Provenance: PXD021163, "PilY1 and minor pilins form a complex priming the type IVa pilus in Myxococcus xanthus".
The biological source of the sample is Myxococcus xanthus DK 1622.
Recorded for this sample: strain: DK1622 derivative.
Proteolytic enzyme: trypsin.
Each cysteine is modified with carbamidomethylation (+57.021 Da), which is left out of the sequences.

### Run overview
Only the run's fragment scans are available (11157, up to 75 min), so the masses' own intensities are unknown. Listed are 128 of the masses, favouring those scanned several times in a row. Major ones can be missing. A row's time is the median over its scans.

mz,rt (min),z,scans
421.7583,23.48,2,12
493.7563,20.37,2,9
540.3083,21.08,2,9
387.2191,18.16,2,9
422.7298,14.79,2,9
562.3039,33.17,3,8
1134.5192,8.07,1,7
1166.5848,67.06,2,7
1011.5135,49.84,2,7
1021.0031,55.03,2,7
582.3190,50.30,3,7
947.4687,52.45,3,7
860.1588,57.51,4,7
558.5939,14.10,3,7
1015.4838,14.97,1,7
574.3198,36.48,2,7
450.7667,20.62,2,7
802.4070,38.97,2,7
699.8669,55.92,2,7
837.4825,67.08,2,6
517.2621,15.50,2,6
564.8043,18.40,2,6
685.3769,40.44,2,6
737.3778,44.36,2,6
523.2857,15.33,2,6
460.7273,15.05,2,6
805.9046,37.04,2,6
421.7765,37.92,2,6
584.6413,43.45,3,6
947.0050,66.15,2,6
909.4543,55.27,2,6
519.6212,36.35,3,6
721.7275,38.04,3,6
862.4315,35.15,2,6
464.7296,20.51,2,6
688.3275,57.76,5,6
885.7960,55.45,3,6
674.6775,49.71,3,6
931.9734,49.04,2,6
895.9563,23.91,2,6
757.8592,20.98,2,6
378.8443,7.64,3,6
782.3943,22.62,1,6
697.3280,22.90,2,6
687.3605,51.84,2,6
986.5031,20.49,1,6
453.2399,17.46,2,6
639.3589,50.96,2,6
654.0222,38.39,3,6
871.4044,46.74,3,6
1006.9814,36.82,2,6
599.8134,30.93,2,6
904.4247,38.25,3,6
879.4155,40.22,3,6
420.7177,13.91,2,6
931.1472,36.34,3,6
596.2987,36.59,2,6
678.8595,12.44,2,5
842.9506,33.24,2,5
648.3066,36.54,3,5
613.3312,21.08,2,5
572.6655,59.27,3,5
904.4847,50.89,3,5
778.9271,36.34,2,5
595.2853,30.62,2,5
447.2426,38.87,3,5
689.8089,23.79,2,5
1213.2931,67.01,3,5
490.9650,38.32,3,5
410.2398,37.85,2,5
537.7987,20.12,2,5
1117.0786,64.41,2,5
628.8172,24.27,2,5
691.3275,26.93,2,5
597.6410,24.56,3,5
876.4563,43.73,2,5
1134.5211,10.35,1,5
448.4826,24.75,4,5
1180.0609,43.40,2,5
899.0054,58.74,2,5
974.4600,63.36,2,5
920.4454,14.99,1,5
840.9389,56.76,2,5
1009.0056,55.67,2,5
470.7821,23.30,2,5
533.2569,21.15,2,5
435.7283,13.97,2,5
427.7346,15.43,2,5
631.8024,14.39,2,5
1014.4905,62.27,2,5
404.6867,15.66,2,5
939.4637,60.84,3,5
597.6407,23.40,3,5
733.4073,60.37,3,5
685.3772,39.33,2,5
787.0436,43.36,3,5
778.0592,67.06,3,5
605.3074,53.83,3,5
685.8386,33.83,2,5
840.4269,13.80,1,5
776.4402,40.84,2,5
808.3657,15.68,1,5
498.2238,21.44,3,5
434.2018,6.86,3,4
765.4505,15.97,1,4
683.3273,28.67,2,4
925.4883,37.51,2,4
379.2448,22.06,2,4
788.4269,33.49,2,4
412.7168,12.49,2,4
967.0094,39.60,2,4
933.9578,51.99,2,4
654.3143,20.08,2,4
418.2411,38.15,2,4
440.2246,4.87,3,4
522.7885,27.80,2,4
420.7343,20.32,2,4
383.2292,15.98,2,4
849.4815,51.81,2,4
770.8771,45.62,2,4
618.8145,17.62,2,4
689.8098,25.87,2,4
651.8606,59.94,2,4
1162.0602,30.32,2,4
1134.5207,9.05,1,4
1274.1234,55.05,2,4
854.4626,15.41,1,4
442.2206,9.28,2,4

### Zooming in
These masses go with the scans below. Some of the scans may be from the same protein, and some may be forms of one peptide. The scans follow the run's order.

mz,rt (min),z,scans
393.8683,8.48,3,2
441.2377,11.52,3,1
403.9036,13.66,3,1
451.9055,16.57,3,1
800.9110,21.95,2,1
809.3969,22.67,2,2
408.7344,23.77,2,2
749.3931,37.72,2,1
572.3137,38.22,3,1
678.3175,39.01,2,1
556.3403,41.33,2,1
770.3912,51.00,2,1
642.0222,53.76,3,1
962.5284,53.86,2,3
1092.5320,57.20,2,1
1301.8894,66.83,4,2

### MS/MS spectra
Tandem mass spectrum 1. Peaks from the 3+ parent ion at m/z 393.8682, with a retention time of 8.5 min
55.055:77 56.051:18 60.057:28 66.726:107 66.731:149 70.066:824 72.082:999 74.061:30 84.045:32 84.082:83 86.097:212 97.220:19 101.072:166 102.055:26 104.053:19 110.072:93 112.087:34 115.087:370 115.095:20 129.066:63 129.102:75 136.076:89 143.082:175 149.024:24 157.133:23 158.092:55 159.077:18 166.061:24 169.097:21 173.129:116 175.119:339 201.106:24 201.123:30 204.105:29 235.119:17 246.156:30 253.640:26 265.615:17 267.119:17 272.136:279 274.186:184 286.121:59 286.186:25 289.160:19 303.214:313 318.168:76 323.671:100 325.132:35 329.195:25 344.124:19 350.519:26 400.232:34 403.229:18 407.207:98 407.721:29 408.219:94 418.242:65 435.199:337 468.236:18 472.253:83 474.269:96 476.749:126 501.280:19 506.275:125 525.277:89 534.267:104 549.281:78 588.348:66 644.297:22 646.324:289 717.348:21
Sequence: RDYVPMDKR 99%
Source protein: Citrate synthase (gltA, Q1D6L0)
Assignments: [(70.066, "immonium P"), (72.082, "immonium V"), (84.082, "immonium K-NH3"), (104.053, "immonium M"), (112.087, "immonium R-NH3"), (136.076, "immonium Y"), (158.092, "y1-NH3"), (175.119, "y1"), (272.136, "b2"), (286.186, "y2-NH3"), (303.214, "y2"), (323.671, "y5++"), (400.232, "y3-H2O"), (407.207, "a3"), (418.242, "y3"), (435.199, "b3"), (506.275, "a4"), (534.267, "b4"), (549.281, "y4")]

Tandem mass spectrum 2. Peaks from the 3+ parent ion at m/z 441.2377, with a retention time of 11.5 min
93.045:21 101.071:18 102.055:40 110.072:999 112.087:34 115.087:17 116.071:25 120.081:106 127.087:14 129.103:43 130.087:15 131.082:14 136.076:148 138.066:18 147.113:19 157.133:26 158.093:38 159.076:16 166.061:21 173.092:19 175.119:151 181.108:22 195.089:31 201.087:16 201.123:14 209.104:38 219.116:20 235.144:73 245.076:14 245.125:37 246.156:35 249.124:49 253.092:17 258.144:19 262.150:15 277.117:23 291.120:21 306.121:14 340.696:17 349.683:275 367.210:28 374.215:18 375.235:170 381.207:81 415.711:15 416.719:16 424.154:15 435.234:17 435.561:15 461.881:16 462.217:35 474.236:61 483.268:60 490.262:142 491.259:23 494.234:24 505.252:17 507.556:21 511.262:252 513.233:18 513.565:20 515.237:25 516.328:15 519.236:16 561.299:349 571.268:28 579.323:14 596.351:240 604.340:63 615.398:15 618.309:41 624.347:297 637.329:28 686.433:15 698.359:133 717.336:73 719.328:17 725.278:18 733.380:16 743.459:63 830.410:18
Sequence: RGPEAIHADLSR 99%
Source protein: Polysaccharide deacetylase domain protein (MXAN_1945, Q1DAZ0)
Assignments: [(102.055, "immonium E"), (110.072, "immonium H"), (112.087, "immonium R-NH3"), (158.093, "y1-NH3"), (173.092, "int(EA-CO)"), (175.119, "y1"), (181.108, "int(HA-CO)"), (201.087, "int(EA)"), (201.123, "int(LS)"), (209.104, "int(HA)"), (245.125, "y2-NH3"), (262.150, "y2"), (349.683, "y6++"), (375.235, "y3"), (381.207, "b7++"), (435.234, "precursor-H2O+++"), (435.561, "precursor-NH3+++"), (474.236, "b9++"), (483.268, "a5"), (490.262, "y4"), (494.234, "b5-NH3"), (511.262, "b5"), (561.299, "y5"), (596.351, "a6"), (624.347, "b6"), (698.359, "y6")]

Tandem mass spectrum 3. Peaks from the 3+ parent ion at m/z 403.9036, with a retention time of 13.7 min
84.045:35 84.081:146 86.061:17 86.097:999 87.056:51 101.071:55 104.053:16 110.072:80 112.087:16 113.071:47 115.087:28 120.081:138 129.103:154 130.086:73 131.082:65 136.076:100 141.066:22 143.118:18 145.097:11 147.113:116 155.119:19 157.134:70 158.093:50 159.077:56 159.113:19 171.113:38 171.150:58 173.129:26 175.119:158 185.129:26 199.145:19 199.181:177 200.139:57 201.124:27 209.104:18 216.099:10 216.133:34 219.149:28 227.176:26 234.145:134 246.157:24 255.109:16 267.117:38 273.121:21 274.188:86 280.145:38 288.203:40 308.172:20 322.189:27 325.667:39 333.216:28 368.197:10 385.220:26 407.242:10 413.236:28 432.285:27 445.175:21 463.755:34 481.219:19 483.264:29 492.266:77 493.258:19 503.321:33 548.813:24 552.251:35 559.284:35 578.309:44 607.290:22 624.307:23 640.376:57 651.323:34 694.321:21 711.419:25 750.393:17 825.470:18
Sequence: ILGTNAHAVVSK 99%
Source protein: Lipoprotein releasing system, transmembrane protein, LolC/E family (MXAN_4730, Q1D381)
Assignments: [(84.081, "immonium K-NH3"), (86.097, "immonium L/I"), (87.056, "immonium N"), (110.072, "immonium H"), (129.103, "y1-H2O"), (130.086, "y1-NH3"), (131.082, "int(GT-CO)"), (141.066, "int(GT-H2O)"), (143.118, "int(LG-CO)"), (147.113, "y1"), (159.077, "int(GT)"), (171.113, "int(LG)"), (171.150, "int(VV-CO)"), (199.145, "int(VV)"), (199.181, "a2"), (209.104, "int(AH)"), (216.099, "int(TN)"), (216.133, "y2-H2O"), (227.176, "b2"), (234.145, "y2"), (255.109, "int(GTN-H2O)"), (273.121, "int(GTN)"), (308.172, "int(HAV)"), (333.216, "y3"), (407.242, "int(HAVV)"), (413.236, "y8++"), (432.285, "y4"), (463.755, "y9++"), (483.264, "y10-H2O++"), (492.266, "y10++"), (503.321, "y5"), (548.813, "y11++"), (640.376, "y6"), (711.419, "y7"), (825.470, "y8")]

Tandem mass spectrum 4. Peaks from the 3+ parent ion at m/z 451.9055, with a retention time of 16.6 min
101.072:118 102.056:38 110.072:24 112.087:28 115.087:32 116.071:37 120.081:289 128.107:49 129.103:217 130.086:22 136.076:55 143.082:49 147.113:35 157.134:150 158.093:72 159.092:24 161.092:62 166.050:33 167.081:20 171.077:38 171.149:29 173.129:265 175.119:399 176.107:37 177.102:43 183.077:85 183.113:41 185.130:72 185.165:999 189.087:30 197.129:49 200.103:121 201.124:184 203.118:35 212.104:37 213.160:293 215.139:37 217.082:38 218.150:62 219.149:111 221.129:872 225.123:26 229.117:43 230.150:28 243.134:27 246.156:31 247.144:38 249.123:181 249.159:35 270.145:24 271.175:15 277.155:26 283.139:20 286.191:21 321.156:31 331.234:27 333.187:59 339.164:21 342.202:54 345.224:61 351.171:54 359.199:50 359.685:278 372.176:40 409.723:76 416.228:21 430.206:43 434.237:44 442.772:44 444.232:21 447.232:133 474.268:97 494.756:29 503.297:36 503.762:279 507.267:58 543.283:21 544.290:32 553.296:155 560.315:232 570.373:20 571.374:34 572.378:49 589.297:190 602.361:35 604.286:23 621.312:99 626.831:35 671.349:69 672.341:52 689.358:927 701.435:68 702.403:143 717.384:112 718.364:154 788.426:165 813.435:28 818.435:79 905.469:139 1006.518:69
Sequence: TFVTSTKDEGLR 99%
Source protein: Uncharacterized protein (MXAN_0735, Q1DEC2)
Assignments: [(102.056, "immonium E"), (112.087, "immonium R-NH3"), (120.081, "immonium F"), (158.093, "y1-NH3"), (175.119, "y1"), (221.129, "a2"), (249.123, "b2"), (271.175, "y2-NH3"), (345.224, "y3"), (359.199, "y6++"), (409.723, "y7++"), (444.232, "y8-H2O++"), (474.268, "y4"), (494.756, "y9-H2O++"), (503.762, "y9++"), (544.290, "y10-H2O++"), (553.296, "y10++"), (589.297, "y5"), (626.831, "y11++"), (717.384, "y6"), (818.435, "y7"), (905.469, "y8"), (1006.518, "y9")]
Likely also present: LVELNSAR/2 at m/z 451.26, with b2 213.160, y2 246.156, y3 333.187, b3 342.202, y4 447.232, y5 560.315, y6 689.358, y7 788.426

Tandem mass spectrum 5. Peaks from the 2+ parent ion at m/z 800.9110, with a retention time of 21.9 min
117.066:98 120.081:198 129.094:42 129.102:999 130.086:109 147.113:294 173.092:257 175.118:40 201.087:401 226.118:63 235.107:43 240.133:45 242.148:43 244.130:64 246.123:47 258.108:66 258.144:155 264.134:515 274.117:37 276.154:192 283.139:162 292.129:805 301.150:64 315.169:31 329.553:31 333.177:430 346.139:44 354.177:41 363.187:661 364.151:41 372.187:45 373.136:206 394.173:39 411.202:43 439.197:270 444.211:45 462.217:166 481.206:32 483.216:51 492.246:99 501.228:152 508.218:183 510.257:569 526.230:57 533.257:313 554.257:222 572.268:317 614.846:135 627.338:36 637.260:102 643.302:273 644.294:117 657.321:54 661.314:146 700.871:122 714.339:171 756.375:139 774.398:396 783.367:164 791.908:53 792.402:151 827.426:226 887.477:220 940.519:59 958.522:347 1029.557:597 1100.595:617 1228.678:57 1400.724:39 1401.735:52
Sequence: AEGDKAAAILQAEGEK 99%
Source protein: Protein QmcA (MXAN_3984, Q1D5A9)
Assignments: [(129.102, "y1-H2O"), (130.086, "y1-NH3"), (147.113, "y1"), (173.092, "a2"), (201.087, "b2"), (242.148, "int(LQ)"), (244.130, "int(DK)"), (258.108, "b3"), (258.144, "y2-H2O"), (276.154, "y2"), (301.150, "int(GDK)"), (315.169, "y3-H2O"), (333.177, "y3"), (372.187, "int(GDKA)"), (373.136, "b4"), (444.211, "y4-H2O"), (462.217, "y4"), (483.216, "b5-H2O"), (501.228, "b5"), (533.257, "y5"), (554.257, "b6-H2O"), (572.268, "b6"), (614.846, "y12++"), (643.302, "b7"), (644.294, "y6-NH3"), (661.314, "y6"), (700.871, "y14++"), (714.339, "b8"), (774.398, "y7"), (791.908, "precursor-H2O++"), (792.402, "precursor-NH3++"), (827.426, "b9"), (887.477, "y8"), (940.519, "b10"), (958.522, "y9"), (1029.557, "y10"), (1100.595, "y11"), (1228.678, "y12"), (1400.724, "y14"), (1401.735, "y14 iso1")]

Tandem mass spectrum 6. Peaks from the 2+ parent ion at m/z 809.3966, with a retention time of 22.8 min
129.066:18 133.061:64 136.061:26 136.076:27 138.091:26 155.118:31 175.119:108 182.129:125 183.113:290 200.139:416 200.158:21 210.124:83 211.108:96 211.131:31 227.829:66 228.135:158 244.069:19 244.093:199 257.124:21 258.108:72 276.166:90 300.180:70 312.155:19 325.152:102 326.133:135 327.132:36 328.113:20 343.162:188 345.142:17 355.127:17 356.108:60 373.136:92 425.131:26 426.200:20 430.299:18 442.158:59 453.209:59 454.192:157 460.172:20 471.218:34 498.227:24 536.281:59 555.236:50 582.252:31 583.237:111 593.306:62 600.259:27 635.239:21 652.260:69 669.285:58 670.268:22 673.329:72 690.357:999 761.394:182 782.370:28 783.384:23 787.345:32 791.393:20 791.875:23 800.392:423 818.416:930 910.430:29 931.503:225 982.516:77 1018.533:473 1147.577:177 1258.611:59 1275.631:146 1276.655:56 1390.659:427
Sequence: QVDQESIGAPGPYTR 99%
Source protein: Uncharacterized protein (MXAN_0735, Q1DEC2)
Assignments: [(129.066, "int(GA)"), (136.076, "immonium Y"), (175.119, "y1"), (200.139, "a2"), (210.124, "b2-H2O"), (211.108, "b2-NH3"), (228.135, "b2"), (244.093, "int(DQ)"), (258.108, "int(QE)"), (276.166, "y2"), (325.152, "b3-H2O"), (326.133, "b3-NH3"), (327.132, "int(QES-H2O)"), (343.162, "b3"), (345.142, "int(QES)"), (355.127, "int(DQE-H2O)"), (373.136, "int(DQE)"), (453.209, "b4-H2O"), (454.192, "b4-NH3"), (471.218, "b4"), (536.281, "y4"), (582.252, "b5-H2O"), (583.237, "b5-NH3"), (593.306, "y5"), (600.259, "b5"), (669.285, "b6-H2O"), (670.268, "b6-NH3"), (673.329, "y6-NH3"), (690.357, "y6"), (761.394, "y7"), (782.370, "b7-H2O"), (818.416, "y8"), (910.430, "b9-H2O"), (931.503, "y9"), (1018.533, "y10"), (1147.577, "y11"), (1258.611, "y12-NH3"), (1275.631, "y12"), (1390.659, "y13")]

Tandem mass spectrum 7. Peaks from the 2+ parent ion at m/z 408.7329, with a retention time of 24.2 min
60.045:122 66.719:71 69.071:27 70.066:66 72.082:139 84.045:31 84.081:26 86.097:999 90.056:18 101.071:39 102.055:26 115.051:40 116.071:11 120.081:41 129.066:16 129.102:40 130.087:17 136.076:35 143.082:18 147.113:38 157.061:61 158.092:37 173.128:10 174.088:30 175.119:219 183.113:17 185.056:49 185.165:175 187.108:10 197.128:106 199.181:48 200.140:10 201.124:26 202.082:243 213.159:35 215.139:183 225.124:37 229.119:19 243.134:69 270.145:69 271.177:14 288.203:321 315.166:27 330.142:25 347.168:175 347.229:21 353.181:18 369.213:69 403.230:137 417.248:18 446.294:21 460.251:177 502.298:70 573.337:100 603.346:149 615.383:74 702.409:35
Sequence: SNLVDLR 99%
Source protein: Protein QmcA (MXAN_3984, Q1D5A9)
Assignments: [(60.045, "a1"), (72.082, "immonium V"), (86.097, "immonium L/I"), (158.092, "y1-NH3"), (174.088, "a2"), (175.119, "y1"), (185.056, "b2-NH3"), (185.165, "int(LV-CO)"), (201.124, "int(DL-CO)"), (202.082, "b2"), (213.159, "int(LV)"), (229.119, "int(DL)"), (271.177, "y2-NH3"), (288.203, "y2"), (315.166, "b3"), (403.230, "y3"), (502.298, "y4"), (615.383, "y5")]

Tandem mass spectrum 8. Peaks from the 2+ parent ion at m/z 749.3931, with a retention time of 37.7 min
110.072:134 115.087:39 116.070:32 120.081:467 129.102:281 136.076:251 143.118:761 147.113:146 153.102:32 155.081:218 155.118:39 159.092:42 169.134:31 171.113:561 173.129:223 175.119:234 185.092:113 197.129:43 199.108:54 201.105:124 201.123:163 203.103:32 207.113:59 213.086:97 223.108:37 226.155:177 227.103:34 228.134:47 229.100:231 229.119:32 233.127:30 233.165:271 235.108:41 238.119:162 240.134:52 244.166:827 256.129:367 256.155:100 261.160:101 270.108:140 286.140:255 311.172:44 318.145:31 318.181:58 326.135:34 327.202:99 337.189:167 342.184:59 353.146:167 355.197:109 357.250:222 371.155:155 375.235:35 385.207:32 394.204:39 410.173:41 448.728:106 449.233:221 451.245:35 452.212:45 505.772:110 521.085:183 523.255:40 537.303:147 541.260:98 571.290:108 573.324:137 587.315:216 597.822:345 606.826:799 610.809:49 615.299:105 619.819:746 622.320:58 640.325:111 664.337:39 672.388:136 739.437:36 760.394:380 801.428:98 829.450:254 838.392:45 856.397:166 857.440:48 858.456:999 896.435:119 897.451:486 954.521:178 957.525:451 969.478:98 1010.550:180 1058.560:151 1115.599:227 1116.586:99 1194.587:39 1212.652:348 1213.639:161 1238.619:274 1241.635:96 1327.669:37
Sequence: GIDPGTVGEVTDLPK 99%
Source protein: Lipoprotein releasing system, transmembrane protein, LolC/E family (MXAN_4730, Q1D381)
Assignments: [(129.102, "y1-H2O"), (143.118, "a2"), (147.113, "y1"), (153.102, "b2-H2O"), (155.081, "int(PG)"), (171.113, "b2"), (173.129, "int(TV-CO)"), (185.092, "int(DP-CO)"), (201.123, "int(TV)"), (213.086, "int(DP)"), (226.155, "y2-H2O"), (229.119, "int(ID)"), (238.119, "int(PGT-H2O)"), (244.166, "y2"), (256.129, "int(PGT)"), (270.108, "int(DPG)"), (286.140, "b3"), (355.197, "int(PGTV)"), (357.250, "y3"), (371.155, "int(DPGT)"), (385.207, "int(VGEV)"), (523.255, "b6-H2O"), (541.260, "b6"), (573.324, "y5"), (597.822, "y12-H2O++"), (606.826, "y12++"), (622.320, "b7-H2O"), (640.325, "b7"), (664.337, "y13++"), (672.388, "y6"), (801.428, "y7"), (858.456, "y8"), (957.525, "y9"), (1058.560, "y10"), (1115.599, "y11"), (1212.652, "y12"), (1327.669, "y13")]

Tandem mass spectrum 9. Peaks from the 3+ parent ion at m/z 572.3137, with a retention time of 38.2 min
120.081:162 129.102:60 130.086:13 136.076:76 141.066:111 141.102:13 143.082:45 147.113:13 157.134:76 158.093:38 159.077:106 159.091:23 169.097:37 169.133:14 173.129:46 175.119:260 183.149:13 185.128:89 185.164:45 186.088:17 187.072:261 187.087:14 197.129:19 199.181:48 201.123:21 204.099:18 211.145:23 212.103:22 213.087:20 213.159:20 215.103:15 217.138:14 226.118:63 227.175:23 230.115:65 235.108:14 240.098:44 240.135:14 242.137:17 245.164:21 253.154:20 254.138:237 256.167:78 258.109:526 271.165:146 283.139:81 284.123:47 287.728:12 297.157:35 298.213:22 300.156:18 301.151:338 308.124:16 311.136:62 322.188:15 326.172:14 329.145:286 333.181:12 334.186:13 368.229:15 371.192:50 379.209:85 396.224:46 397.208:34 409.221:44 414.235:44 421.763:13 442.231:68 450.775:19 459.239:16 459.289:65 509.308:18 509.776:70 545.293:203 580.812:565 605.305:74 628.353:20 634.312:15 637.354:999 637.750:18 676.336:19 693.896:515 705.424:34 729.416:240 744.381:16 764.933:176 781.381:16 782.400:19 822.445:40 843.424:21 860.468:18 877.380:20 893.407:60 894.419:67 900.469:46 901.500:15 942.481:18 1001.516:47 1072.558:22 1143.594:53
Sequence: ADAAILAATGVRPEGFR 99%
Source protein: Polysaccharide deacetylase domain protein (MXAN_1945, Q1DAZ0)
Assignments: [(120.081, "immonium F"), (143.082, "int(AA)"), (157.134, "int(AI-CO)"), (158.093, "y1-NH3"), (159.077, "a2"), (175.119, "y1"), (185.128, "int(AI)"), (187.072, "b2"), (199.181, "int(IL-CO)"), (227.175, "int(IL)"), (230.115, "a3"), (240.098, "b3-H2O"), (256.167, "int(AAI)"), (258.109, "b3"), (284.123, "int(PEG)"), (298.213, "int(AIL)"), (301.151, "a4"), (311.136, "b4-H2O"), (322.188, "y2"), (329.145, "b4"), (371.192, "int(DAAI)"), (379.209, "y3"), (414.235, "a5"), (442.231, "b5"), (509.776, "y9++"), (545.293, "y10++"), (580.812, "y11++"), (605.305, "y5"), (628.353, "y12-H2O++"), (637.354, "y12++"), (693.896, "y13++"), (729.416, "y14++"), (744.381, "y6-NH3"), (764.933, "y15++"), (822.445, "y16++"), (860.468, "y7"), (900.469, "y8-NH3"), (1001.516, "y9-NH3"), (1072.558, "y10-NH3"), (1143.594, "y11-NH3")]

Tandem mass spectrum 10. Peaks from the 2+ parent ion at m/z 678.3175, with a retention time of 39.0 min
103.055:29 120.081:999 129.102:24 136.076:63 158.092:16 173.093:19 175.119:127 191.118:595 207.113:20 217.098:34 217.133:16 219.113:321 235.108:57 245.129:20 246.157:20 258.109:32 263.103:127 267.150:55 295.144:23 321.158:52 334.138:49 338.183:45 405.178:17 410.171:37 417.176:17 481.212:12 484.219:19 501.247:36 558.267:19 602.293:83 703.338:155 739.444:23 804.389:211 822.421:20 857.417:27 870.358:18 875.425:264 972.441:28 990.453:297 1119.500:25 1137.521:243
Sequence: AFFDATTTYYR 99%
Source protein: Uncharacterized protein (MXAN_0735, Q1DEC2)
Assignments: [(120.081, "immonium F"), (136.076, "immonium Y"), (158.092, "y1-NH3"), (173.093, "int(AT)"), (175.119, "y1"), (191.118, "a2"), (219.113, "b2"), (235.108, "int(FD-CO)"), (263.103, "int(FD)"), (267.150, "int(FF-CO)"), (295.144, "int(FF)"), (321.158, "y2-NH3"), (334.138, "int(FDA)"), (338.183, "y2"), (410.171, "int(FFD)"), (481.212, "b4"), (484.219, "y3-NH3"), (501.247, "y3"), (602.293, "y4"), (703.338, "y5"), (804.389, "y6"), (857.417, "y7-H2O"), (875.425, "y7"), (972.441, "y8-H2O"), (990.453, "y8"), (1137.521, "y9")]

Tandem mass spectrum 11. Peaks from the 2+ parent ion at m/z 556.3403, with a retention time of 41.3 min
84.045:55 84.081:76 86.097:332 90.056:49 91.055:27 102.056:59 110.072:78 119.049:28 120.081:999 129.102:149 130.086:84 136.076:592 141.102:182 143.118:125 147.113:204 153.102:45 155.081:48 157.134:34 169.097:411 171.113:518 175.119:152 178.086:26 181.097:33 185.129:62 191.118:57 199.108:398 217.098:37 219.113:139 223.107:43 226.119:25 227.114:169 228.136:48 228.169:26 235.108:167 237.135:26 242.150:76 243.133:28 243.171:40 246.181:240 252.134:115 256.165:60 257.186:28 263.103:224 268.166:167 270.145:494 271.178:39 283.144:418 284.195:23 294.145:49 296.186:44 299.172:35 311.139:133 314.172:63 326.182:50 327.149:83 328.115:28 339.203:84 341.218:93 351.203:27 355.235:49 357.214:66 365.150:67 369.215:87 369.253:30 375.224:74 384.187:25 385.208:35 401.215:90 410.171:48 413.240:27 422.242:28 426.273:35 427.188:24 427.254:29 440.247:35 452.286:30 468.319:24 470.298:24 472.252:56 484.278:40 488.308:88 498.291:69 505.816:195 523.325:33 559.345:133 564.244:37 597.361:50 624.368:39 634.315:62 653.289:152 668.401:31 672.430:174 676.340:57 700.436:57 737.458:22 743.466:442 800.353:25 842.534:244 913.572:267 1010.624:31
Sequence: TPAVALALEVK 99%
Source protein: Uncharacterized protein (MXAN_0735, Q1DEC2)
Assignments: [(84.045, "immonium E-H2O"), (84.081, "immonium K-NH3"), (86.097, "immonium L/I"), (102.056, "immonium E"), (129.102, "y1-H2O"), (130.086, "y1-NH3"), (147.113, "y1"), (171.113, "a2"), (181.097, "b2-H2O"), (199.108, "b2"), (228.169, "y2-H2O"), (242.150, "a3"), (246.181, "y2"), (252.134, "b3-H2O"), (256.165, "int(ALA)"), (268.166, "int(PAV)"), (270.145, "b3"), (284.195, "int(VAL)"), (314.172, "int(ALE)"), (339.203, "int(PAVA)"), (341.218, "a4"), (351.203, "b4-H2O"), (355.235, "int(AVAL)"), (357.214, "y3-H2O"), (369.215, "b4"), (369.253, "int(ALAL)"), (375.224, "y3"), (413.240, "int(ALEV)"), (422.242, "b5-H2O"), (427.254, "int(LALE)"), (440.247, "b5"), (452.286, "int(PAVAL)"), (470.298, "y4-H2O"), (488.308, "y4"), (505.816, "y10++"), (523.325, "int(PAVALA)"), (559.345, "y5"), (624.368, "b7"), (672.430, "y6"), (737.458, "b8"), (743.466, "y7"), (842.534, "y8"), (913.572, "y9"), (1010.624, "y10")]

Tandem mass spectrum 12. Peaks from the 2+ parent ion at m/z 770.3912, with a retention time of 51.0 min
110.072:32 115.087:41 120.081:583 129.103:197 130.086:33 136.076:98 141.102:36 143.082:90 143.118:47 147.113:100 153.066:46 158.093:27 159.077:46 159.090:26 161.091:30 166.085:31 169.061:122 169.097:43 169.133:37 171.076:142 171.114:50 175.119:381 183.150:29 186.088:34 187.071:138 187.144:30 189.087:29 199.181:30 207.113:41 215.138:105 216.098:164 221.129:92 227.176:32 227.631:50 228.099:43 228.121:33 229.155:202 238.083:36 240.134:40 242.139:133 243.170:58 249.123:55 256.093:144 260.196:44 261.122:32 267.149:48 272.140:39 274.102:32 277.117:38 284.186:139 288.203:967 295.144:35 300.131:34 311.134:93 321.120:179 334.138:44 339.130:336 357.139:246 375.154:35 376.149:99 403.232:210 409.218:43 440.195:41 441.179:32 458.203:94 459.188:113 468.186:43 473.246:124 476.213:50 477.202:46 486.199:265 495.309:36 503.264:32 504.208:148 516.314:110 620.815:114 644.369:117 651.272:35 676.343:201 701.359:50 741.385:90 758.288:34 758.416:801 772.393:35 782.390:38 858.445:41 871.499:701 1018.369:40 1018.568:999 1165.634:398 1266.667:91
Sequence: EGSTFFINQIDIR 99%
Source protein: Uncharacterized protein (MXAN_0735, Q1DEC2)
Assignments: [(120.081, "immonium F"), (158.093, "y1-NH3"), (159.077, "a2"), (161.091, "int(ST-CO)"), (169.061, "b2-H2O"), (171.076, "int(ST-H2O)"), (175.119, "y1"), (187.071, "b2"), (189.087, "int(ST)"), (221.129, "int(TF-CO)"), (249.123, "int(TF)"), (256.093, "b3-H2O"), (267.149, "int(FF-CO)"), (274.102, "b3"), (288.203, "y2"), (295.144, "int(FF)"), (357.139, "b4-H2O"), (375.154, "b4"), (403.232, "y3"), (503.264, "int(FINQ)"), (504.208, "b5-H2O"), (516.314, "y4"), (644.369, "y5"), (651.272, "b6-H2O"), (741.385, "y6-NH3"), (758.416, "y6"), (871.499, "y7"), (1018.568, "y8"), (1165.634, "y9")]

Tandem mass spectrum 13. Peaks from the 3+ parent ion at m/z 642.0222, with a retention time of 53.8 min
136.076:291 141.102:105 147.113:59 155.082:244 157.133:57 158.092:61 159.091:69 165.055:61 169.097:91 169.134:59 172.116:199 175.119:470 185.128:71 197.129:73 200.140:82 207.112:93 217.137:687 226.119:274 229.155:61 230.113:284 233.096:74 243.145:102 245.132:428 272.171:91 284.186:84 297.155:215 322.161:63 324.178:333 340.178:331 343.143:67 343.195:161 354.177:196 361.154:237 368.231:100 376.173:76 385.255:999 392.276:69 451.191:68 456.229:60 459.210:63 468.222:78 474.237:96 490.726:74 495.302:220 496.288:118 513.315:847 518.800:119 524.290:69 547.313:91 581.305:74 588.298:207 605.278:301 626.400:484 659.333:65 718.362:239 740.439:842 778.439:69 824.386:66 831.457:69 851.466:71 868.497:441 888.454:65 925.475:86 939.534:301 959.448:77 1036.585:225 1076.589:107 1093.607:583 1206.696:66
Sequence: MLMTQIIGPAQNIQPIR 99%
Source protein: Uncharacterized protein (MXAN_0735, Q1DEC2)
Assignments: [(141.102, "int(PA-CO)"), (155.082, "int(GP)"), (158.092, "y1-NH3"), (169.097, "int(PA)"), (175.119, "y1"), (217.137, "a2"), (226.119, "int(QP)"), (230.113, "int(TQ)"), (233.096, "int(MT)"), (245.132, "b2"), (297.155, "int(PAQ)"), (343.143, "int(MTQ-H2O)"), (343.195, "int(TQI)"), (354.177, "int(GPAQ)"), (361.154, "int(MTQ)"), (368.231, "y3-NH3"), (376.173, "b3"), (385.255, "y3"), (459.210, "b4-H2O"), (474.237, "int(LMTQ)"), (495.302, "y4-H2O"), (496.288, "y4-NH3"), (513.315, "y4"), (518.800, "y9++"), (547.313, "y10++"), (605.278, "b5"), (626.400, "y5"), (718.362, "b6"), (740.439, "y6"), (831.457, "b7"), (851.466, "y7-NH3"), (868.497, "y7"), (939.534, "y8"), (1036.585, "y9"), (1076.589, "y10-NH3"), (1093.607, "y10"), (1206.696, "y11")]

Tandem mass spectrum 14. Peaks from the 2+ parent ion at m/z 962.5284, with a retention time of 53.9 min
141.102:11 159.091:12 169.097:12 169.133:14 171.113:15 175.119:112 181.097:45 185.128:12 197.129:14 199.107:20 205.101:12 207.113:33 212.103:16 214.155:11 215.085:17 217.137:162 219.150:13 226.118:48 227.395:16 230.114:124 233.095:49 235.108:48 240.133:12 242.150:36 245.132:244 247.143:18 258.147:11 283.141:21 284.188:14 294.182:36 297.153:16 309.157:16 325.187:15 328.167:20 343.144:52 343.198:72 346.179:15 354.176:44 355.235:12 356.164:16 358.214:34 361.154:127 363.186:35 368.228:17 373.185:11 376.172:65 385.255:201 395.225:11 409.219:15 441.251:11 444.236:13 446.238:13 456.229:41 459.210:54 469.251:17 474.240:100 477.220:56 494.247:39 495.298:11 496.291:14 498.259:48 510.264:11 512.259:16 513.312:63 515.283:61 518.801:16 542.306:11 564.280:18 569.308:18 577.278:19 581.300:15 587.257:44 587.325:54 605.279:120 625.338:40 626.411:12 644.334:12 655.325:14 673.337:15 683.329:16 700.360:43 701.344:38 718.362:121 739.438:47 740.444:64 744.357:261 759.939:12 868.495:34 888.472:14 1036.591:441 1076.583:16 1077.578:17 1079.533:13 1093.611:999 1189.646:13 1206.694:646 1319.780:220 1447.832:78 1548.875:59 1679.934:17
The same neutral mass as scan 13, at another charge and at about the same time. The peaks in common include scan 13's y3, y4, y6, y7, y9, y9++, y10 and y11.
Sequence: MLMTQIIGPAQNIQPIR 99%
Source protein: Uncharacterized protein (MXAN_0735, Q1DEC2)
Assignments: [(141.102, "int(PA-CO)"), (169.097, "int(PA)"), (171.113, "int(IG)"), (175.119, "y1"), (205.101, "int(MT-CO)"), (212.103, "int(TQ-H2O)"), (214.155, "int(QI-CO)"), (215.085, "int(MT-H2O)"), (217.137, "a2"), (226.118, "int(QP)"), (230.114, "int(TQ)"), (233.095, "int(MT)"), (242.150, "int(QI)"), (245.132, "b2"), (325.187, "int(TQI-H2O)"), (328.167, "int(LMT-H2O)"), (343.144, "int(MTQ-H2O)"), (343.198, "int(TQI)"), (346.179, "int(LMT)"), (354.176, "int(GPAQ)"), (355.235, "int(QII)"), (361.154, "int(MTQ)"), (368.228, "y3-NH3"), (376.172, "b3"), (385.255, "y3"), (459.210, "b4-H2O"), (474.240, "int(LMTQ)"), (477.220, "b4"), (496.291, "y4-NH3"), (513.312, "y4"), (518.801, "y9++"), (605.279, "b5"), (718.362, "b6"), (740.444, "y6"), (868.495, "y7"), (888.472, "b8"), (1036.591, "y9"), (1076.583, "y10-NH3"), (1077.578, "y10-NH3 iso1"), (1093.611, "y10"), (1206.694, "y11"), (1319.780, "y12"), (1447.832, "y13"), (1548.875, "y14"), (1679.934, "y15")]

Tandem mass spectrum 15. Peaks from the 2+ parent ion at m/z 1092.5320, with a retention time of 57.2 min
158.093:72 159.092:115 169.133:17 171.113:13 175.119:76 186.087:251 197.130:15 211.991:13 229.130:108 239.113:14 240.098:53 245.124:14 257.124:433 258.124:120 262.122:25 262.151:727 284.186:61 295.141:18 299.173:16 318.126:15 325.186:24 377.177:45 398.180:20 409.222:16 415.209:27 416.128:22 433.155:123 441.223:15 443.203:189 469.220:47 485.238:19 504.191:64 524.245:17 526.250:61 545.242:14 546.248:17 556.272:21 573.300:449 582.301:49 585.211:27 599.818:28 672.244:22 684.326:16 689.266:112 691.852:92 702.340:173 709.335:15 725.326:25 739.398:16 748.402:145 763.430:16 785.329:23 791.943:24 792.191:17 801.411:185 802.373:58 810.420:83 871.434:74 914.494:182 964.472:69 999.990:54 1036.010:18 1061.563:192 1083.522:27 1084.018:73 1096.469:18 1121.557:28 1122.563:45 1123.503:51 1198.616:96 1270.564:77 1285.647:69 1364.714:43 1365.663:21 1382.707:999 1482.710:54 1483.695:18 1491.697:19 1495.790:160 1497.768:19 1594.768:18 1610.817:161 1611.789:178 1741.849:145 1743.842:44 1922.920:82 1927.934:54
Sequence: NAAWMDLPSHFIVEPVDSR 99%
Source protein: Uncharacterized protein (MXAN_0735, Q1DEC2)
Assignments: [(158.093, "a2"), (159.092, "immonium W"), (169.133, "int(PV-CO)"), (175.119, "y1"), (186.087, "b2"), (197.130, "int(PV)"), (229.130, "a3"), (239.113, "b3-H2O"), (240.098, "b3-NH3"), (245.124, "y2-NH3"), (257.124, "b3"), (258.124, "int(AW)"), (262.151, "y2"), (318.126, "int(WM)"), (377.177, "y3"), (415.209, "a4"), (433.155, "int(WMD)"), (443.203, "b4"), (469.220, "int(PSHF)"), (504.191, "int(AWMD)"), (556.272, "y5-NH3"), (573.300, "y5"), (582.301, "int(PSHFI)"), (599.818, "y10++"), (672.244, "b6-NH3"), (684.326, "y6-H2O"), (689.266, "b6"), (691.852, "y12++"), (702.340, "y6"), (739.398, "y13-H2O++"), (748.402, "y13++"), (785.329, "b7-NH3"), (801.411, "y7"), (871.434, "y15++"), (914.494, "y8"), (964.472, "y16++"), (999.990, "y17++"), (1061.563, "y9"), (1083.522, "precursor-H2O++"), (1084.018, "precursor-NH3++"), (1123.503, "b10"), (1198.616, "y10"), (1270.564, "b11"), (1285.647, "y11"), (1382.707, "y12"), (1482.710, "b13"), (1495.790, "y13"), (1610.817, "y14"), (1741.849, "y15"), (1922.920, "b17"), (1927.934, "y16")]

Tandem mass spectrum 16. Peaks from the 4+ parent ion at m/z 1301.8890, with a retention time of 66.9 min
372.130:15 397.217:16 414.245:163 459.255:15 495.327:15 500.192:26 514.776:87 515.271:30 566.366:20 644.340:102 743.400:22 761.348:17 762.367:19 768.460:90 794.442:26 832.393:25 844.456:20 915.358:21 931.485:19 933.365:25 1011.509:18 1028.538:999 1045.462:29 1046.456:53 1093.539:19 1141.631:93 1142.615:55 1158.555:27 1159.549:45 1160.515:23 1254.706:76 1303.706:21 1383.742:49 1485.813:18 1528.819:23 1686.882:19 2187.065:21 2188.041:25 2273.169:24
Sequence: no confident match

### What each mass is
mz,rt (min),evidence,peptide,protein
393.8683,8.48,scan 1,RDYVPMDKR,gltA
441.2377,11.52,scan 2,RGPEAIHADLSR,Polysaccharide deacetylase domain protein (Q1DAZ0)
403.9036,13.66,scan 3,ILGTNAHAVVSK,"Lipoprotein releasing system, transmembrane protein, LolC/E family (Q1D381)"
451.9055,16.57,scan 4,TFVTSTKDEGLR,Uncharacterized protein (Q1DEC2)
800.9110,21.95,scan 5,AEGDKAAAILQAEGEK,Protein QmcA (Q1D5A9)
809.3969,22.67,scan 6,QVDQESIGAPGPYTR,Uncharacterized protein (Q1DEC2)
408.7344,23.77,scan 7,SNLVDLR,Protein QmcA (Q1D5A9)
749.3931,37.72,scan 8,GIDPGTVGEVTDLPK,"Lipoprotein releasing system, transmembrane protein, LolC/E family (Q1D381)"
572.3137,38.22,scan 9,ADAAILAATGVRPEGFR,Polysaccharide deacetylase domain protein (Q1DAZ0)
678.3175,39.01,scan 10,AFFDATTTYYR,Uncharacterized protein (Q1DEC2)
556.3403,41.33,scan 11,TPAVALALEVK,Uncharacterized protein (Q1DEC2)
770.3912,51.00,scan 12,EGSTFFINQIDIR,Uncharacterized protein (Q1DEC2)
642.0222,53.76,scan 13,MLMTQIIGPAQNIQPIR,Uncharacterized protein (Q1DEC2)
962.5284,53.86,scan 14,MLMTQIIGPAQNIQPIR,Uncharacterized protein (Q1DEC2)
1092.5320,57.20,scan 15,NAAWMDLPSHFIVEPVDSR,Uncharacterized protein (Q1DEC2)
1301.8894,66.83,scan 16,unknown,-

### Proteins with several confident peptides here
- Scans 2 and 9: 2 peptides of Polysaccharide deacetylase domain protein (MXAN_1945, Q1DAZ0). These scans cover residues 97-125 of its 312 residues.
- Scans 3 and 8: 2 peptides of Lipoprotein releasing system, transmembrane protein, LolC/E family (MXAN_4730, Q1D381). These scans cover residues 404-415 and 462-476 of its 789 residues.
- Scans 4, 6, 10, 11, 12, 13, 14 and 15: 7 peptides of Uncharacterized protein (MXAN_0735, Q1DEC2). These scans cover residues 93-103, 114-138, 156-170, 176-194, 364-374 and 381-397 of its 631 residues.
- Scans 5 and 7: 2 peptides of Protein QmcA (MXAN_3984, Q1D5A9). These scans cover residues 71-77 and 204-219 of its 368 residues.